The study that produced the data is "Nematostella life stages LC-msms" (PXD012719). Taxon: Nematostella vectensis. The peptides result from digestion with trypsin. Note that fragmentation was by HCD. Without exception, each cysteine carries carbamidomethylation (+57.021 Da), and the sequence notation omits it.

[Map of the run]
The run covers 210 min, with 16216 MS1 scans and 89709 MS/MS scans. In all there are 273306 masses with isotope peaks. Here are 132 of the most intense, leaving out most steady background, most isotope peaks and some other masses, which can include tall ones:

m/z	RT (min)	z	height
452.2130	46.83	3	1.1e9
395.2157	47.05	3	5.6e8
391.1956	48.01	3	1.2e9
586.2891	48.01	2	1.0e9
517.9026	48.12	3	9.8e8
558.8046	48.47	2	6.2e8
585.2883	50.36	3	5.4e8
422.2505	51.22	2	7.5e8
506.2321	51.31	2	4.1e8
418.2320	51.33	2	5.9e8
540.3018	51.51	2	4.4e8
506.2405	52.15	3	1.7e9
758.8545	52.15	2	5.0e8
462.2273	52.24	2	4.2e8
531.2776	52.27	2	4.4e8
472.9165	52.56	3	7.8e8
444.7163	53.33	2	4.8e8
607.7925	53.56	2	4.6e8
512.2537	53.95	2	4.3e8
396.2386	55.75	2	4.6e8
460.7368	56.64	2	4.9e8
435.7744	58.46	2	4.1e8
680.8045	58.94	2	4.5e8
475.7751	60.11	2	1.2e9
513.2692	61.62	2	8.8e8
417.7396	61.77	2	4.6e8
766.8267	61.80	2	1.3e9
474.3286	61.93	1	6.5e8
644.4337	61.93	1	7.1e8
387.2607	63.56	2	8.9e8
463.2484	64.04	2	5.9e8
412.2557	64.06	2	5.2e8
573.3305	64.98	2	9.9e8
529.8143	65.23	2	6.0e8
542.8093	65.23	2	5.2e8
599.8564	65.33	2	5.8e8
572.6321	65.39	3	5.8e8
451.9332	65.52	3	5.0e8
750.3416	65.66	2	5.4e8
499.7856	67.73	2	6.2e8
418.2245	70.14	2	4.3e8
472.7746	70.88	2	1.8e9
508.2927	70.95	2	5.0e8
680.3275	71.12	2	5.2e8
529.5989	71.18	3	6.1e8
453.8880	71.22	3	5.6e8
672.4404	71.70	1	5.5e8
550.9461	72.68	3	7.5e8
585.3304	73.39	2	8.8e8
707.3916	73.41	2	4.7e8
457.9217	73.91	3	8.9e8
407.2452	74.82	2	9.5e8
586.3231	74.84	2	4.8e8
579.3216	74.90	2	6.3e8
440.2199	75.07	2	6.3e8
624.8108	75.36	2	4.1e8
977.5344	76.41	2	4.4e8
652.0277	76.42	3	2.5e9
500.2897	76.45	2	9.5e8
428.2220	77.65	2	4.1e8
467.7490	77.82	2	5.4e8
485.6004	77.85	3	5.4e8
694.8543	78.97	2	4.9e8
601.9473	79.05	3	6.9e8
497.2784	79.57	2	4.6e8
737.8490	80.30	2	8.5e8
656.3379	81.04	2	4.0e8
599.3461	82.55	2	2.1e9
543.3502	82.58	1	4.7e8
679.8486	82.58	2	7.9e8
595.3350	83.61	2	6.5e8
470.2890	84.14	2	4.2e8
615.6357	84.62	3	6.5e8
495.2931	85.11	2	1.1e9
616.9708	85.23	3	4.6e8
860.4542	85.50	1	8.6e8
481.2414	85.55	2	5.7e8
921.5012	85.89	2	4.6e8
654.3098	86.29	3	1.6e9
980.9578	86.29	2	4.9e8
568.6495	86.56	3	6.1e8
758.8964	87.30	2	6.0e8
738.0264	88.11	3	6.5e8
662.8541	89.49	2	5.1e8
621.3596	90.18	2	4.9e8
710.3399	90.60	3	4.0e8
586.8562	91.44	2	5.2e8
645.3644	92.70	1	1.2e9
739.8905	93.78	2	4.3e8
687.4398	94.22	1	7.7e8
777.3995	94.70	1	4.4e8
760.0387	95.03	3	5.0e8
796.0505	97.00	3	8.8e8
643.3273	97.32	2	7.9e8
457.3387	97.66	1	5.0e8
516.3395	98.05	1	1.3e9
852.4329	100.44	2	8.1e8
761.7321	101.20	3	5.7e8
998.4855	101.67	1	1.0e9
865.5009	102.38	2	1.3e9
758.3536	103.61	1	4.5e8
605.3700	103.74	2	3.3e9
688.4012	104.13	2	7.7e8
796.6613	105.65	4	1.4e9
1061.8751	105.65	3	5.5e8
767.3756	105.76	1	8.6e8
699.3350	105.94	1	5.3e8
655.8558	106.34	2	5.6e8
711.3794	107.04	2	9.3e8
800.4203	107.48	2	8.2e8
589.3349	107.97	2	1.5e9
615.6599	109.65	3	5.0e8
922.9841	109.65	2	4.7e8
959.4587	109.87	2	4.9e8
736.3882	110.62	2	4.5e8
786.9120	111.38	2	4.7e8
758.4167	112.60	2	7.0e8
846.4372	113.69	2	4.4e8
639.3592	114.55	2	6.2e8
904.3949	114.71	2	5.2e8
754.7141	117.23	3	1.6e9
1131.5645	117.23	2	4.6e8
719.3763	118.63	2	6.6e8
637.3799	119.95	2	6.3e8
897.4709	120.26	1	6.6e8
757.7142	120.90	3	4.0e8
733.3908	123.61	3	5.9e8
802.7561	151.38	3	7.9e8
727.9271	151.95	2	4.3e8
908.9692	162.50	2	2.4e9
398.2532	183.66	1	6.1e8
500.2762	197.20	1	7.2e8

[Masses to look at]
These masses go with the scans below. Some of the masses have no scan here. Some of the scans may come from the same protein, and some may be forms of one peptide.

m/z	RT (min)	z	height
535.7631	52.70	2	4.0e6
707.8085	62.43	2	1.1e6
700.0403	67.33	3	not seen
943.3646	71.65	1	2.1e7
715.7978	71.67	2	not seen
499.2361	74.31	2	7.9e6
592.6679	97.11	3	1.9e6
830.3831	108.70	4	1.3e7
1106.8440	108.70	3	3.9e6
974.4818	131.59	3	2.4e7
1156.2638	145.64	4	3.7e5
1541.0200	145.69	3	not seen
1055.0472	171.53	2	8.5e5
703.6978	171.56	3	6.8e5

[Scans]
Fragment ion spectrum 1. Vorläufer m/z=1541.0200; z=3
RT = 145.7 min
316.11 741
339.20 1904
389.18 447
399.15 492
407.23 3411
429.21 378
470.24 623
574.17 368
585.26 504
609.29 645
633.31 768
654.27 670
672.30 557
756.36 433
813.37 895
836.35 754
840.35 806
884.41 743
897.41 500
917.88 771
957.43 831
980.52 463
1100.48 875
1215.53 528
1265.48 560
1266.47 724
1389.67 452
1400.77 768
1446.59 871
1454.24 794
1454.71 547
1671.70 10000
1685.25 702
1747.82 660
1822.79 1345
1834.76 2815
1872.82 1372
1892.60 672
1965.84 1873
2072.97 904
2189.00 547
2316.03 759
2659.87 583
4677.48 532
Assignment: SVDEATSWVFDNM(+15.99)HLPDINEPLQMYPETEDSEAGFSDPYK selected as M+1, 0.55 or SVDEATSWVFDNMHLPDINEPLQM(+15.99)YPETEDSEAGFSDPYK selected as M+1, 0.15 or SVDEATSWVFDNMHLP(+15.99)DINEPLQMYPETEDSEAGFSDPYK selected as M+1, 0.05 or SVDEATSWVFDNMHLPDINEP(+15.99)LQMYPETEDSEAGFSDPYK selected as M+1, 0.05
Source protein: peptidyl-tRNA hydrolase (NEMVEDRAFT_v1g192648, A7SR90)
Fragment ions for the leading candidate:
| m/z | ion |
|---|---|
| 316.11 | DEA internal |
| 339.20 | PLQ internal |
| 407.23 | y3 |
| 470.24 | PLQM internal |
| 585.26 | b6-H2O |
| 609.29 | y5 |
| 633.31 | PLQMY internal |
| 672.30 | b7-H2O |
| 756.36 | y6 |
| 813.37 | y7 |
| 836.35 | y15++ |
| 884.41 | y8 |
| 917.88 | y16++ |
| 957.43 | b9-H2O |
| 1100.48 | y10 |
| 1215.53 | y11 |
| 1671.70 | y15 |
| 1834.76 | y16 |
| 1872.82 | y32++ |
| 1965.84 | y17 |

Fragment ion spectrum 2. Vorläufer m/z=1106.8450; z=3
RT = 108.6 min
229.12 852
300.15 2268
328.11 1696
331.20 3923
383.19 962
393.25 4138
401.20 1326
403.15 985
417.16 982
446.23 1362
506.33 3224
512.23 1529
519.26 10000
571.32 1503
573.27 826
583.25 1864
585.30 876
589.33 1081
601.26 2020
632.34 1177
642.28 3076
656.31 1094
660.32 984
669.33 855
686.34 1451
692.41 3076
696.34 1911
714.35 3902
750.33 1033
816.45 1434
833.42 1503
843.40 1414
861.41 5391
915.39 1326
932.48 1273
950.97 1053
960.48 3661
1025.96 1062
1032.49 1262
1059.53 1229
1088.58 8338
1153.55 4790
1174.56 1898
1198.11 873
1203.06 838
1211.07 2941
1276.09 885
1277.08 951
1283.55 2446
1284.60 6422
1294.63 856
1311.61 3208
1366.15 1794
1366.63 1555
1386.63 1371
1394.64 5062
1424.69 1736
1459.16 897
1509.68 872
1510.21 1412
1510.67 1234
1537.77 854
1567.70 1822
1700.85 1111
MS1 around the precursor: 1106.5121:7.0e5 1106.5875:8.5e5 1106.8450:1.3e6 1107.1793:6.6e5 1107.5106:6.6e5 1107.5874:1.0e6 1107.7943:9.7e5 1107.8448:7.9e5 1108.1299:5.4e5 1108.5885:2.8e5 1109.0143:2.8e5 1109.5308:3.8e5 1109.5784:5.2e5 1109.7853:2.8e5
Assignment: AIDTEGYFDGNAYAEYLLHDQDEKIDSPK selected as M+1, 0.99
Source protein: Neurexin-4 (NEMVEDRAFT_v1g240263, A7RRW5)
Fragment ions:
| m/z | ion |
|---|---|
| 300.15 | b3 |
| 331.20 | y3 |
| 383.19 | b4-H2O |
| 401.20 | b4 |
| 446.23 | y4 |
| 512.23 | b5-H2O |
| 656.31 | y11++ |
| 750.33 | b7 |
| 816.45 | y7 |
| 950.97 | y16++ |
| 1032.49 | y17++ |
| 1059.53 | y9 |
| 1153.55 | y20++ |
| 1174.56 | y10 |
| 1211.07 | y21++ |
| 1276.09 | y22-NH3++ |
| 1284.60 | y22++ |
| 1311.61 | y11 |
| 1366.15 | y23++ |
| 1394.64 | y24++ |
| 1424.69 | y12 |
| 1459.16 | y25++ |
| 1509.68 | y26++ |
| 1537.77 | y13 |
| 1700.85 | y14 |

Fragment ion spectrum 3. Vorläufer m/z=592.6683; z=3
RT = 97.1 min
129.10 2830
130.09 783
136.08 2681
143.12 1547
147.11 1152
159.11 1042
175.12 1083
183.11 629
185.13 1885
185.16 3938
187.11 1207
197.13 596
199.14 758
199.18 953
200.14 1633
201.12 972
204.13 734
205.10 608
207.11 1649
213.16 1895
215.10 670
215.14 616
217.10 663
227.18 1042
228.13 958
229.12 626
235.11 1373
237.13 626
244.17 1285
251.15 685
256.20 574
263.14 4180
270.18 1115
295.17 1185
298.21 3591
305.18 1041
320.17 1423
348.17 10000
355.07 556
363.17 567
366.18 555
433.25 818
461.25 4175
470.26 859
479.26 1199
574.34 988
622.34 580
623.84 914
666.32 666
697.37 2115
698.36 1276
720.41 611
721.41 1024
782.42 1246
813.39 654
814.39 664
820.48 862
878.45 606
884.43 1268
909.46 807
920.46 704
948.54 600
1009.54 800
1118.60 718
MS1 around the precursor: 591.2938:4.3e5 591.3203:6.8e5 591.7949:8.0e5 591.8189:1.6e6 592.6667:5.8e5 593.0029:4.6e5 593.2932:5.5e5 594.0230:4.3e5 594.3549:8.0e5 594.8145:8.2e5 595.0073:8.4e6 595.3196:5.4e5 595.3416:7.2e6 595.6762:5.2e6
Assignment: VLGIFGATEEVNKITGK, 0.99
Source protein: peptidyl-tRNA hydrolase (NEMVEDRAFT_v1g192648, A7SR90)
Fragment ions:
| m/z | ion |
|---|---|
| 129.10 | y1-H2O |
| 130.09 | y1-NH3 |
| 147.11 | y1 |
| 185.16 | a2 |
| 187.11 | y2-NH3 |
| 201.12 | y4-NH3++ |
| 204.13 | y2 |
| 213.16 | b2 |
| 270.18 | b3 |
| 305.18 | y3 |
| 623.84 | y12++ |
| 697.37 | y13++ |
| 782.42 | y15++ |
| 1118.60 | y10 |

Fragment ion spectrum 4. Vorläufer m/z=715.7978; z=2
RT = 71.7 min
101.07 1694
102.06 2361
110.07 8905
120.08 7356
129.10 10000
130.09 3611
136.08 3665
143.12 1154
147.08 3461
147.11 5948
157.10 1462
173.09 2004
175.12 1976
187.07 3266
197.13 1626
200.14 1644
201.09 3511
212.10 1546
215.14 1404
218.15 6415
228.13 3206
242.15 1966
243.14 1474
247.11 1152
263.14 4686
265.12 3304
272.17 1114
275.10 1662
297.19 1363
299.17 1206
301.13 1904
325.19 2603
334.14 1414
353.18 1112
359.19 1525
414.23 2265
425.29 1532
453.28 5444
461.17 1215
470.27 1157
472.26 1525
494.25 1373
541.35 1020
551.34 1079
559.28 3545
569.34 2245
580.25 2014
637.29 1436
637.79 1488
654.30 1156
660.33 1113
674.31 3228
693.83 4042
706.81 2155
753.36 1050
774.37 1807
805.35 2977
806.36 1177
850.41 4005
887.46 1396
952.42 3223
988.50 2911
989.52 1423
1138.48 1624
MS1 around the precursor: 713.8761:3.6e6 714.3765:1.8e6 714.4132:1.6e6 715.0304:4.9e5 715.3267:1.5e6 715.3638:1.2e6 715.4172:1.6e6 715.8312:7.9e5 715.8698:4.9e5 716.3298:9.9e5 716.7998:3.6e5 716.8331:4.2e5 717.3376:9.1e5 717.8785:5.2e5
Assignment: EYGEFMDSPEAR, 0.99
Source protein: peptidyl-tRNA hydrolase (NEMVEDRAFT_v1g192648, A7SR90)
Fragment ions:
| m/z | ion |
|---|---|
| 102.06 | a1 |
| 120.08 | immonium F |
| 136.08 | immonium Y |
| 175.12 | y1 |
| 265.12 | a2 |
| 275.10 | b2-H2O |
| 334.14 | GEF internal |
| 461.17 | b4-H2O |
| 472.26 | y4 |
| 559.28 | y5 |
| 674.31 | y6 |
| 805.35 | y7 |
| 952.42 | y8 |
| 1138.48 | y10 |

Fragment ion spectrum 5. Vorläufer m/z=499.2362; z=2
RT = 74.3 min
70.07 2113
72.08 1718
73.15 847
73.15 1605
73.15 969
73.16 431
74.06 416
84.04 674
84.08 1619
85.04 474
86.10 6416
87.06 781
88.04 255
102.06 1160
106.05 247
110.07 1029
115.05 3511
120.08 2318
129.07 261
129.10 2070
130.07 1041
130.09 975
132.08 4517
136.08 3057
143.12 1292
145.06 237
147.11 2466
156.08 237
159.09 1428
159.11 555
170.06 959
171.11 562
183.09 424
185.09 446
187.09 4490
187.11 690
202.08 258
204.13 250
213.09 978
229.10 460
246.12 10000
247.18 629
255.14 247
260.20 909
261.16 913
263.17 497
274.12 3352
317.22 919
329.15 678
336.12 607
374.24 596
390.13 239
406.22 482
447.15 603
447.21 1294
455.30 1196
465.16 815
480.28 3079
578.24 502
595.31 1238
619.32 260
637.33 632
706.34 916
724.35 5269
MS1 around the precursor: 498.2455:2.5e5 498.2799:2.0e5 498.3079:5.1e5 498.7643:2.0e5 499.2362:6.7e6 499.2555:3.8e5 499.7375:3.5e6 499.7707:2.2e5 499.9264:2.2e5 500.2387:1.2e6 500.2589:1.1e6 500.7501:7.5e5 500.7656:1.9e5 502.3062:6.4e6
Assignment: SWEDYGIK, 0.99
Source protein: DUF3456 domain-containing protein (NEMVEDRAFT_v1g240423, A7RSQ2)
Fragment ions:
| m/z | ion |
|---|---|
| 84.04 | immonium E-H2O |
| 84.08 | immonium K-NH3 |
| 86.10 | immonium L/I |
| 88.04 | immonium D |
| 102.06 | immonium E |
| 129.10 | y1-H2O |
| 130.09 | y1-NH3 |
| 136.08 | immonium Y |
| 143.12 | GI-CO internal |
| 147.11 | y1 |
| 159.09 | immonium W |
| 171.11 | GI internal |
| 246.12 | a2 |
| 260.20 | y2 |
| 274.12 | b2 |
| 317.22 | y3 |
| 336.12 | DYG internal |
| 447.21 | y7-NH3++ |
| 465.16 | EDYG internal |
| 480.28 | y4 |
| 595.31 | y5 |
| 706.34 | y6-H2O |
| 724.35 | y6 |

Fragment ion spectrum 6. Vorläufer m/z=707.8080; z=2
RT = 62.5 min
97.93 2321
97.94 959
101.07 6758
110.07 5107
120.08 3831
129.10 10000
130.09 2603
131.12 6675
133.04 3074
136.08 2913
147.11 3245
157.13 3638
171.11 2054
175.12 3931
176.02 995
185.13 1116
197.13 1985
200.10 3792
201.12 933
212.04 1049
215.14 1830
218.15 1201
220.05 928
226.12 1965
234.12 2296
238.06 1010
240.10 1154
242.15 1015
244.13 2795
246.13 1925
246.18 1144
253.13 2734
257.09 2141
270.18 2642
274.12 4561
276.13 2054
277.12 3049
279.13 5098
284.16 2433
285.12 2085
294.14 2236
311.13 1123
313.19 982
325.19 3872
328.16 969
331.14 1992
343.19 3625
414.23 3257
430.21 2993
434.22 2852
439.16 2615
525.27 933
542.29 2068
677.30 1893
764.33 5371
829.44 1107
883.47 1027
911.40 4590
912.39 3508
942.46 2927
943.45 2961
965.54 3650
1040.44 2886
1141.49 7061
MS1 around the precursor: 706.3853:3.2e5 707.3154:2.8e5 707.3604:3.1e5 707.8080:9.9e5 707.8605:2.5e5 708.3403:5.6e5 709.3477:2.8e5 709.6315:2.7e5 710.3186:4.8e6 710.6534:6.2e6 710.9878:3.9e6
Assignment: LCTEFSQDCVR, 0.99
Source protein: DUF3456 domain-containing protein (NEMVEDRAFT_v1g240423, A7RSQ2)
Fragment ions:
| m/z | ion |
|---|---|
| 101.07 | immonium Q |
| 120.08 | immonium F |
| 133.04 | immonium C(cam) |
| 175.12 | y1 |
| 246.13 | a2 |
| 274.12 | b2 |
| 434.22 | y3 |
| 677.30 | y5 |
| 764.33 | y6 |
| 911.40 | y7 |
| 1040.44 | y8 |
| 1141.49 | y9 |

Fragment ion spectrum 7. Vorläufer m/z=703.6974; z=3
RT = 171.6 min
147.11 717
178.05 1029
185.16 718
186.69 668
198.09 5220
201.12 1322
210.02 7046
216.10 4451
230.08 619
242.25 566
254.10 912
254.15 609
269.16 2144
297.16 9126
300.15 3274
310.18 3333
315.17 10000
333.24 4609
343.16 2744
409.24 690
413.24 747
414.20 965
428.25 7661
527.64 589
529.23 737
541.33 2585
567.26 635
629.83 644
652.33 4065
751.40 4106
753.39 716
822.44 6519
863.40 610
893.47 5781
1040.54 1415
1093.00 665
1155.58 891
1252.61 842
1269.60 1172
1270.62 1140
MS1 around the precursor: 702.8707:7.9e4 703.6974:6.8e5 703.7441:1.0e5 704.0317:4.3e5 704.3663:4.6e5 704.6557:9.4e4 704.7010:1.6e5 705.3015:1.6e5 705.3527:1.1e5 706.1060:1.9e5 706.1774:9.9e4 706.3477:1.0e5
Assignment: (+43.01)-ATVLLADINDFAAVNEVYK, 0.90
Source protein: 2-iminobutanoate/2-iminopropanoate deaminase (NEMVEDRAFT_v1g242360, A7S2C7)
Fragment ions:
| m/z | ion |
|---|---|
| 147.11 | y1 |
| 198.09 | b2-H2O |
| 201.12 | TV internal |
| 216.10 | b2 |
| 230.08 | ND internal |
| 297.16 | b3-H2O |
| 300.15 | LAD internal |
| 310.18 | y2 |
| 315.17 | b3 |
| 343.16 | DIN internal |
| 409.24 | y3 |
| 413.24 | LLAD internal |
| 414.20 | ADIN internal |
| 428.25 | b4 |
| 541.33 | b5 |
| 652.33 | y5 |
| 751.40 | y6 |
| 822.44 | y7 |
| 893.47 | y8 |
| 1040.54 | y9 |
| 1155.58 | y10 |
| 1269.60 | y11 |
| 1270.62 | b12-NH3 |

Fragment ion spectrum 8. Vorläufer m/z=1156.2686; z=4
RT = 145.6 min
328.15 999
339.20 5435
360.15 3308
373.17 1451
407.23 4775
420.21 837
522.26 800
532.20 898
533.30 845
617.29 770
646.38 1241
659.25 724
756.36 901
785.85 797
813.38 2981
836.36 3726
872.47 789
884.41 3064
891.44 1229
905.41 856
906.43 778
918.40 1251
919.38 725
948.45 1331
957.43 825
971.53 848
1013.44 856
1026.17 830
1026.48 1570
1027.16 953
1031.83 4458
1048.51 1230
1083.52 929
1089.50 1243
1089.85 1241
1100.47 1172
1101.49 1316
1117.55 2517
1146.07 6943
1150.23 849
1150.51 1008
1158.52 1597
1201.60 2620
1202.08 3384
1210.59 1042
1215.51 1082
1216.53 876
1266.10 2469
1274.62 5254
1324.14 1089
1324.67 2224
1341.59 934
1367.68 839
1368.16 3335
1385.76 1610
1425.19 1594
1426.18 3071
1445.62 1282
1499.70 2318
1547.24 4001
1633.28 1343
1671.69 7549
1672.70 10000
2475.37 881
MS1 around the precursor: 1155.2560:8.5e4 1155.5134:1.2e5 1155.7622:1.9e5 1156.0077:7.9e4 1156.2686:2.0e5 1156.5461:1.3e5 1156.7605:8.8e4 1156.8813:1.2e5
Assignment: SVDEATSWVFDNM(+15.99)HLPDINEPLQMYPETEDSEAGFSDPYK selected as M+2, 0.35 or SVDEATSWVFDNMHLPDINEPLQM(+15.99)YPETEDSEAGFSDPYK selected as M+2, 0.35 or SVDEATSWVFDNMHLP(+15.99)DINEPLQMYPETEDSEAGFSDPYK selected as M+2, 0.05
Source protein: peptidyl-tRNA hydrolase (NEMVEDRAFT_v1g192648, A7SR90), if the peptide is right
Fragment ions for the leading candidate:
| m/z | ion |
|---|---|
| 328.15 | PET internal |
| 339.20 | PLQ internal |
| 407.23 | y3 |
| 522.26 | y4 |
| 756.36 | y6 |
| 813.38 | y7 |
| 836.36 | y15++ |
| 884.41 | y8 |
| 957.43 | b9-H2O |
| 1013.44 | y9 |
| 1100.47 | y10 |
| 1150.51 | b20-NH3++ |
| 1215.51 | y11 |
| 1445.62 | y13 |
| 1671.69 | y15 |
| 1672.70 | y15 isotope |

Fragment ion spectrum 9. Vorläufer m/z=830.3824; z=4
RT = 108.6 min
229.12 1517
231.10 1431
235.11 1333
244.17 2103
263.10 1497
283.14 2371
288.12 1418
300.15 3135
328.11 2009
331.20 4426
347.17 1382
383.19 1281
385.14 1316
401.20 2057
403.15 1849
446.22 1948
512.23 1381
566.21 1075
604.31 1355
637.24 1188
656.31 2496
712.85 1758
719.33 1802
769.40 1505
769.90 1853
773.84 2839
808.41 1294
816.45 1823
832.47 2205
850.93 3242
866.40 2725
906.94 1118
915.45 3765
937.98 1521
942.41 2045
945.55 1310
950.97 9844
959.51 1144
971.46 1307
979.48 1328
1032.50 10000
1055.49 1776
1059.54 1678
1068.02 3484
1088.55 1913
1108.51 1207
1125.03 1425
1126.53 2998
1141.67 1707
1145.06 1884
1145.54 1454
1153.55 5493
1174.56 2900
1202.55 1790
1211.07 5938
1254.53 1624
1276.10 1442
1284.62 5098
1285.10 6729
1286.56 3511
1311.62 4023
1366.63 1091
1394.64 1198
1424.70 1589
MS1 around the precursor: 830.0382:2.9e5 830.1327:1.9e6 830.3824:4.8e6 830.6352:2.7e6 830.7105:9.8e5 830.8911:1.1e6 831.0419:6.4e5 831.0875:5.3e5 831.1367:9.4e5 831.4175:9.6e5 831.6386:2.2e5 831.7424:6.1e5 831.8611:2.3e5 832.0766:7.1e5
Assignment: AIDTEGYFDGNAYAEYLLHDQDEKIDSPK selected as M+1, 0.99
Source protein: Neurexin-4 (NEMVEDRAFT_v1g240263, A7RRW5)
Fragment ions:
| m/z | ion |
|---|---|
| 229.12 | ID internal |
| 231.10 | TE internal |
| 235.11 | AY internal |
| 244.17 | y2 |
| 263.10 | FD internal |
| 288.12 | TEG internal |
| 300.15 | b3 |
| 331.20 | y3 |
| 383.19 | b4-H2O |
| 401.20 | b4 |
| 403.15 | DTEG internal |
| 446.22 | y4 |
| 512.23 | b5-H2O |
| 656.31 | y11++ |
| 712.85 | y12++ |
| 769.40 | y13++ |
| 769.90 | y13++ isotope |
| 816.45 | y7 |
| 850.93 | y14++ |
| 906.94 | y15-NH3++ |
| 915.45 | y15++ |
| 950.97 | y16++ |
| 1032.50 | y17++ |
| 1059.54 | y9 |
| 1068.02 | y18++ |
| 1125.03 | y19++ |
| 1153.55 | y20++ |
| 1174.56 | y10 |
| 1202.55 | y21-NH3++ |
| 1211.07 | y21++ |
| 1254.53 | b12 |
| 1276.10 | y22-NH3++ |
| 1311.62 | y11 |
| 1394.64 | y24++ |
| 1424.70 | y12 |

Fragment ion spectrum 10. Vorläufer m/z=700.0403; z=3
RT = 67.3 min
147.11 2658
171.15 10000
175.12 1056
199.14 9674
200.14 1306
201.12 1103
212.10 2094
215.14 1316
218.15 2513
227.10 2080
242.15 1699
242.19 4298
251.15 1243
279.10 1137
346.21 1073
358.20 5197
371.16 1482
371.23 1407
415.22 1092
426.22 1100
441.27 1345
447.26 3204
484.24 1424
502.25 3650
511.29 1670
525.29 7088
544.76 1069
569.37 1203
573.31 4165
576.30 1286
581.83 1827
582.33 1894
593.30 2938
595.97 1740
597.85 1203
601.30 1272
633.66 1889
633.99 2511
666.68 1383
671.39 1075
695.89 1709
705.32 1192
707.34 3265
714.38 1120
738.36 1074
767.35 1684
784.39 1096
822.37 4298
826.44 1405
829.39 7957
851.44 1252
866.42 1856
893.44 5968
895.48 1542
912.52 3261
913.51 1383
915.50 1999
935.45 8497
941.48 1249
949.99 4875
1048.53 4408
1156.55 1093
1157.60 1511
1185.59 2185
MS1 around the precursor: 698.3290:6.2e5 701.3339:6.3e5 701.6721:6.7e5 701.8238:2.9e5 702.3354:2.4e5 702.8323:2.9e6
Assignment: VVLKGENTAHLLDMETQAK selected as M+1, 0.99
Source protein: peptidyl-tRNA hydrolase (NEMVEDRAFT_v1g192648, A7SR90)
Fragment ions:
| m/z | ion |
|---|---|
| 147.11 | y1 |
| 171.15 | a2 |
| 199.14 | b2 |
| 200.14 | y2-H2O |
| 201.12 | y2-NH3 |
| 218.15 | y2 |
| 242.19 | LK internal |
| 251.15 | HL internal |
| 346.21 | y3 |
| 447.26 | y4 |
| 525.29 | b10++ |
| 576.30 | y5 |
| 581.83 | b11++ |
| 582.33 | b11++ isotope |
| 593.30 | y10++ |
| 595.97 | y16+++ |
| 633.66 | y17+++ |
| 633.99 | y17+++ isotope |
| 666.68 | y18+++ |
| 695.89 | b13++ |
| 707.34 | y6 |
| 822.37 | y7 |
| 829.39 | y15++ |
| 893.44 | y16++ |
| 895.48 | b9-NH3 |
| 912.52 | b9 |
| 935.45 | y8 |
| 941.48 | y17-NH3++ |
| 949.99 | y17++ |
| 1048.53 | y9 |
| 1185.59 | y10 |

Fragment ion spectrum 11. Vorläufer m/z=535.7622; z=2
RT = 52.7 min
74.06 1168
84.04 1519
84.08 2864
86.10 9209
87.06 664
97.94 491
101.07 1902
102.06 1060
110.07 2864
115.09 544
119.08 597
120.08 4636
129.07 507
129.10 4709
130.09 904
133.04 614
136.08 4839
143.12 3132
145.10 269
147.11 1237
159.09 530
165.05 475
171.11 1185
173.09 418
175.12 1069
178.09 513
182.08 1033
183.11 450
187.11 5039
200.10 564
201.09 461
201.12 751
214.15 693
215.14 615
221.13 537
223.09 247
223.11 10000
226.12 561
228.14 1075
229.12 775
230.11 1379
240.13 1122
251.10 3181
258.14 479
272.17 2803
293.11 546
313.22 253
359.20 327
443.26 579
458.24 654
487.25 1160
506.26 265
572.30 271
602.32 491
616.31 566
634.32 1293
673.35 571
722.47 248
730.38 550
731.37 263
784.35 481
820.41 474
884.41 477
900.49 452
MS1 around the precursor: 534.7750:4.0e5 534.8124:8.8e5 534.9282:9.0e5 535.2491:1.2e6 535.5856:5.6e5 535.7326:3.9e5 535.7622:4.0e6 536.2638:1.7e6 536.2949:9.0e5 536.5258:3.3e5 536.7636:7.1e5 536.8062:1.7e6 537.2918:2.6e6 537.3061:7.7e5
Assignment: SYFTEKQPA, 0.70
Source protein: 2-iminobutanoate/2-iminopropanoate deaminase (NEMVEDRAFT_v1g242360, A7S2C7), if the peptide is right
Fragment ions:
| m/z | ion |
|---|---|
| 74.06 | immonium T |
| 84.04 | immonium E-H2O |
| 84.08 | immonium K-NH3 |
| 101.07 | immonium Q |
| 102.06 | immonium E |
| 120.08 | immonium F |
| 136.08 | immonium Y |
| 187.11 | y2 |
| 223.11 | a2 |
| 251.10 | b2 |
| 443.26 | y4 |
| 487.25 | TEKQ internal |
| 506.26 | FTEK internal |
| 572.30 | y5 |
| 673.35 | y6 |
| 820.41 | y7 |
| 884.41 | b7 |

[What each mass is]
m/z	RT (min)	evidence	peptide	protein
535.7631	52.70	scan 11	SYFTEKQPA (uncertain)	2-iminobutanoate/2-iminopropanoate deaminase (A7S2C7), if the peptide is right
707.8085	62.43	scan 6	LCTEFSQDCVR	DUF3456 domain-containing protein (A7RSQ2)
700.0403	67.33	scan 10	VVLKGENTAHLLDMETQAK selected as M+1	peptidyl-tRNA hydrolase (A7SR90)
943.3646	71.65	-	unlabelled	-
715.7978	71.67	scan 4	EYGEFMDSPEAR	peptidyl-tRNA hydrolase (A7SR90)
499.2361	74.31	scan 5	SWEDYGIK	DUF3456 domain-containing protein (A7RSQ2)
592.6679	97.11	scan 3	VLGIFGATEEVNKITGK	peptidyl-tRNA hydrolase (A7SR90)
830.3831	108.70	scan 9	AIDTEGYFDGNAYAEYLLHDQDEKIDSPK selected as M+1	Neurexin-4 (A7RRW5)
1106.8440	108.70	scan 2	AIDTEGYFDGNAYAEYLLHDQDEKIDSPK selected as M+1	Neurexin-4 (A7RRW5)
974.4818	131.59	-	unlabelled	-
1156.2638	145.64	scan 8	SVDEATSWVFDNM(+15.99)HLPDINEPLQMYPETEDSEAGFSDPYK selected as M+2 (only a guess)	peptidyl-tRNA hydrolase (A7SR90), if the peptide is right
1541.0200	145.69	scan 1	SVDEATSWVFDNM(+15.99)HLPDINEPLQMYPETEDSEAGFSDPYK selected as M+1 (site uncertain)	peptidyl-tRNA hydrolase (A7SR90)
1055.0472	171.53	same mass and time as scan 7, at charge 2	(+43.01)-ATVLLADINDFAAVNEVYK	2-iminobutanoate/2-iminopropanoate deaminase (A7S2C7)
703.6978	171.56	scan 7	(+43.01)-ATVLLADINDFAAVNEVYK	2-iminobutanoate/2-iminopropanoate deaminase (A7S2C7)

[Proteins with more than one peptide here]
- Scans 1, 3, 4 and 10: 4 peptides of peptidyl-tRNA hydrolase (NEMVEDRAFT_v1g192648, A7SR90). These scans cover residues 23-34, 61-100, 153-171 and 195-211 of its 215 residues. Scan 8 may belong here too.
- Scans 5 and 6: 2 peptides of DUF3456 domain-containing protein (NEMVEDRAFT_v1g240423, A7RSQ2). These scans cover residues 111-118 and 180-190 of its 214 residues.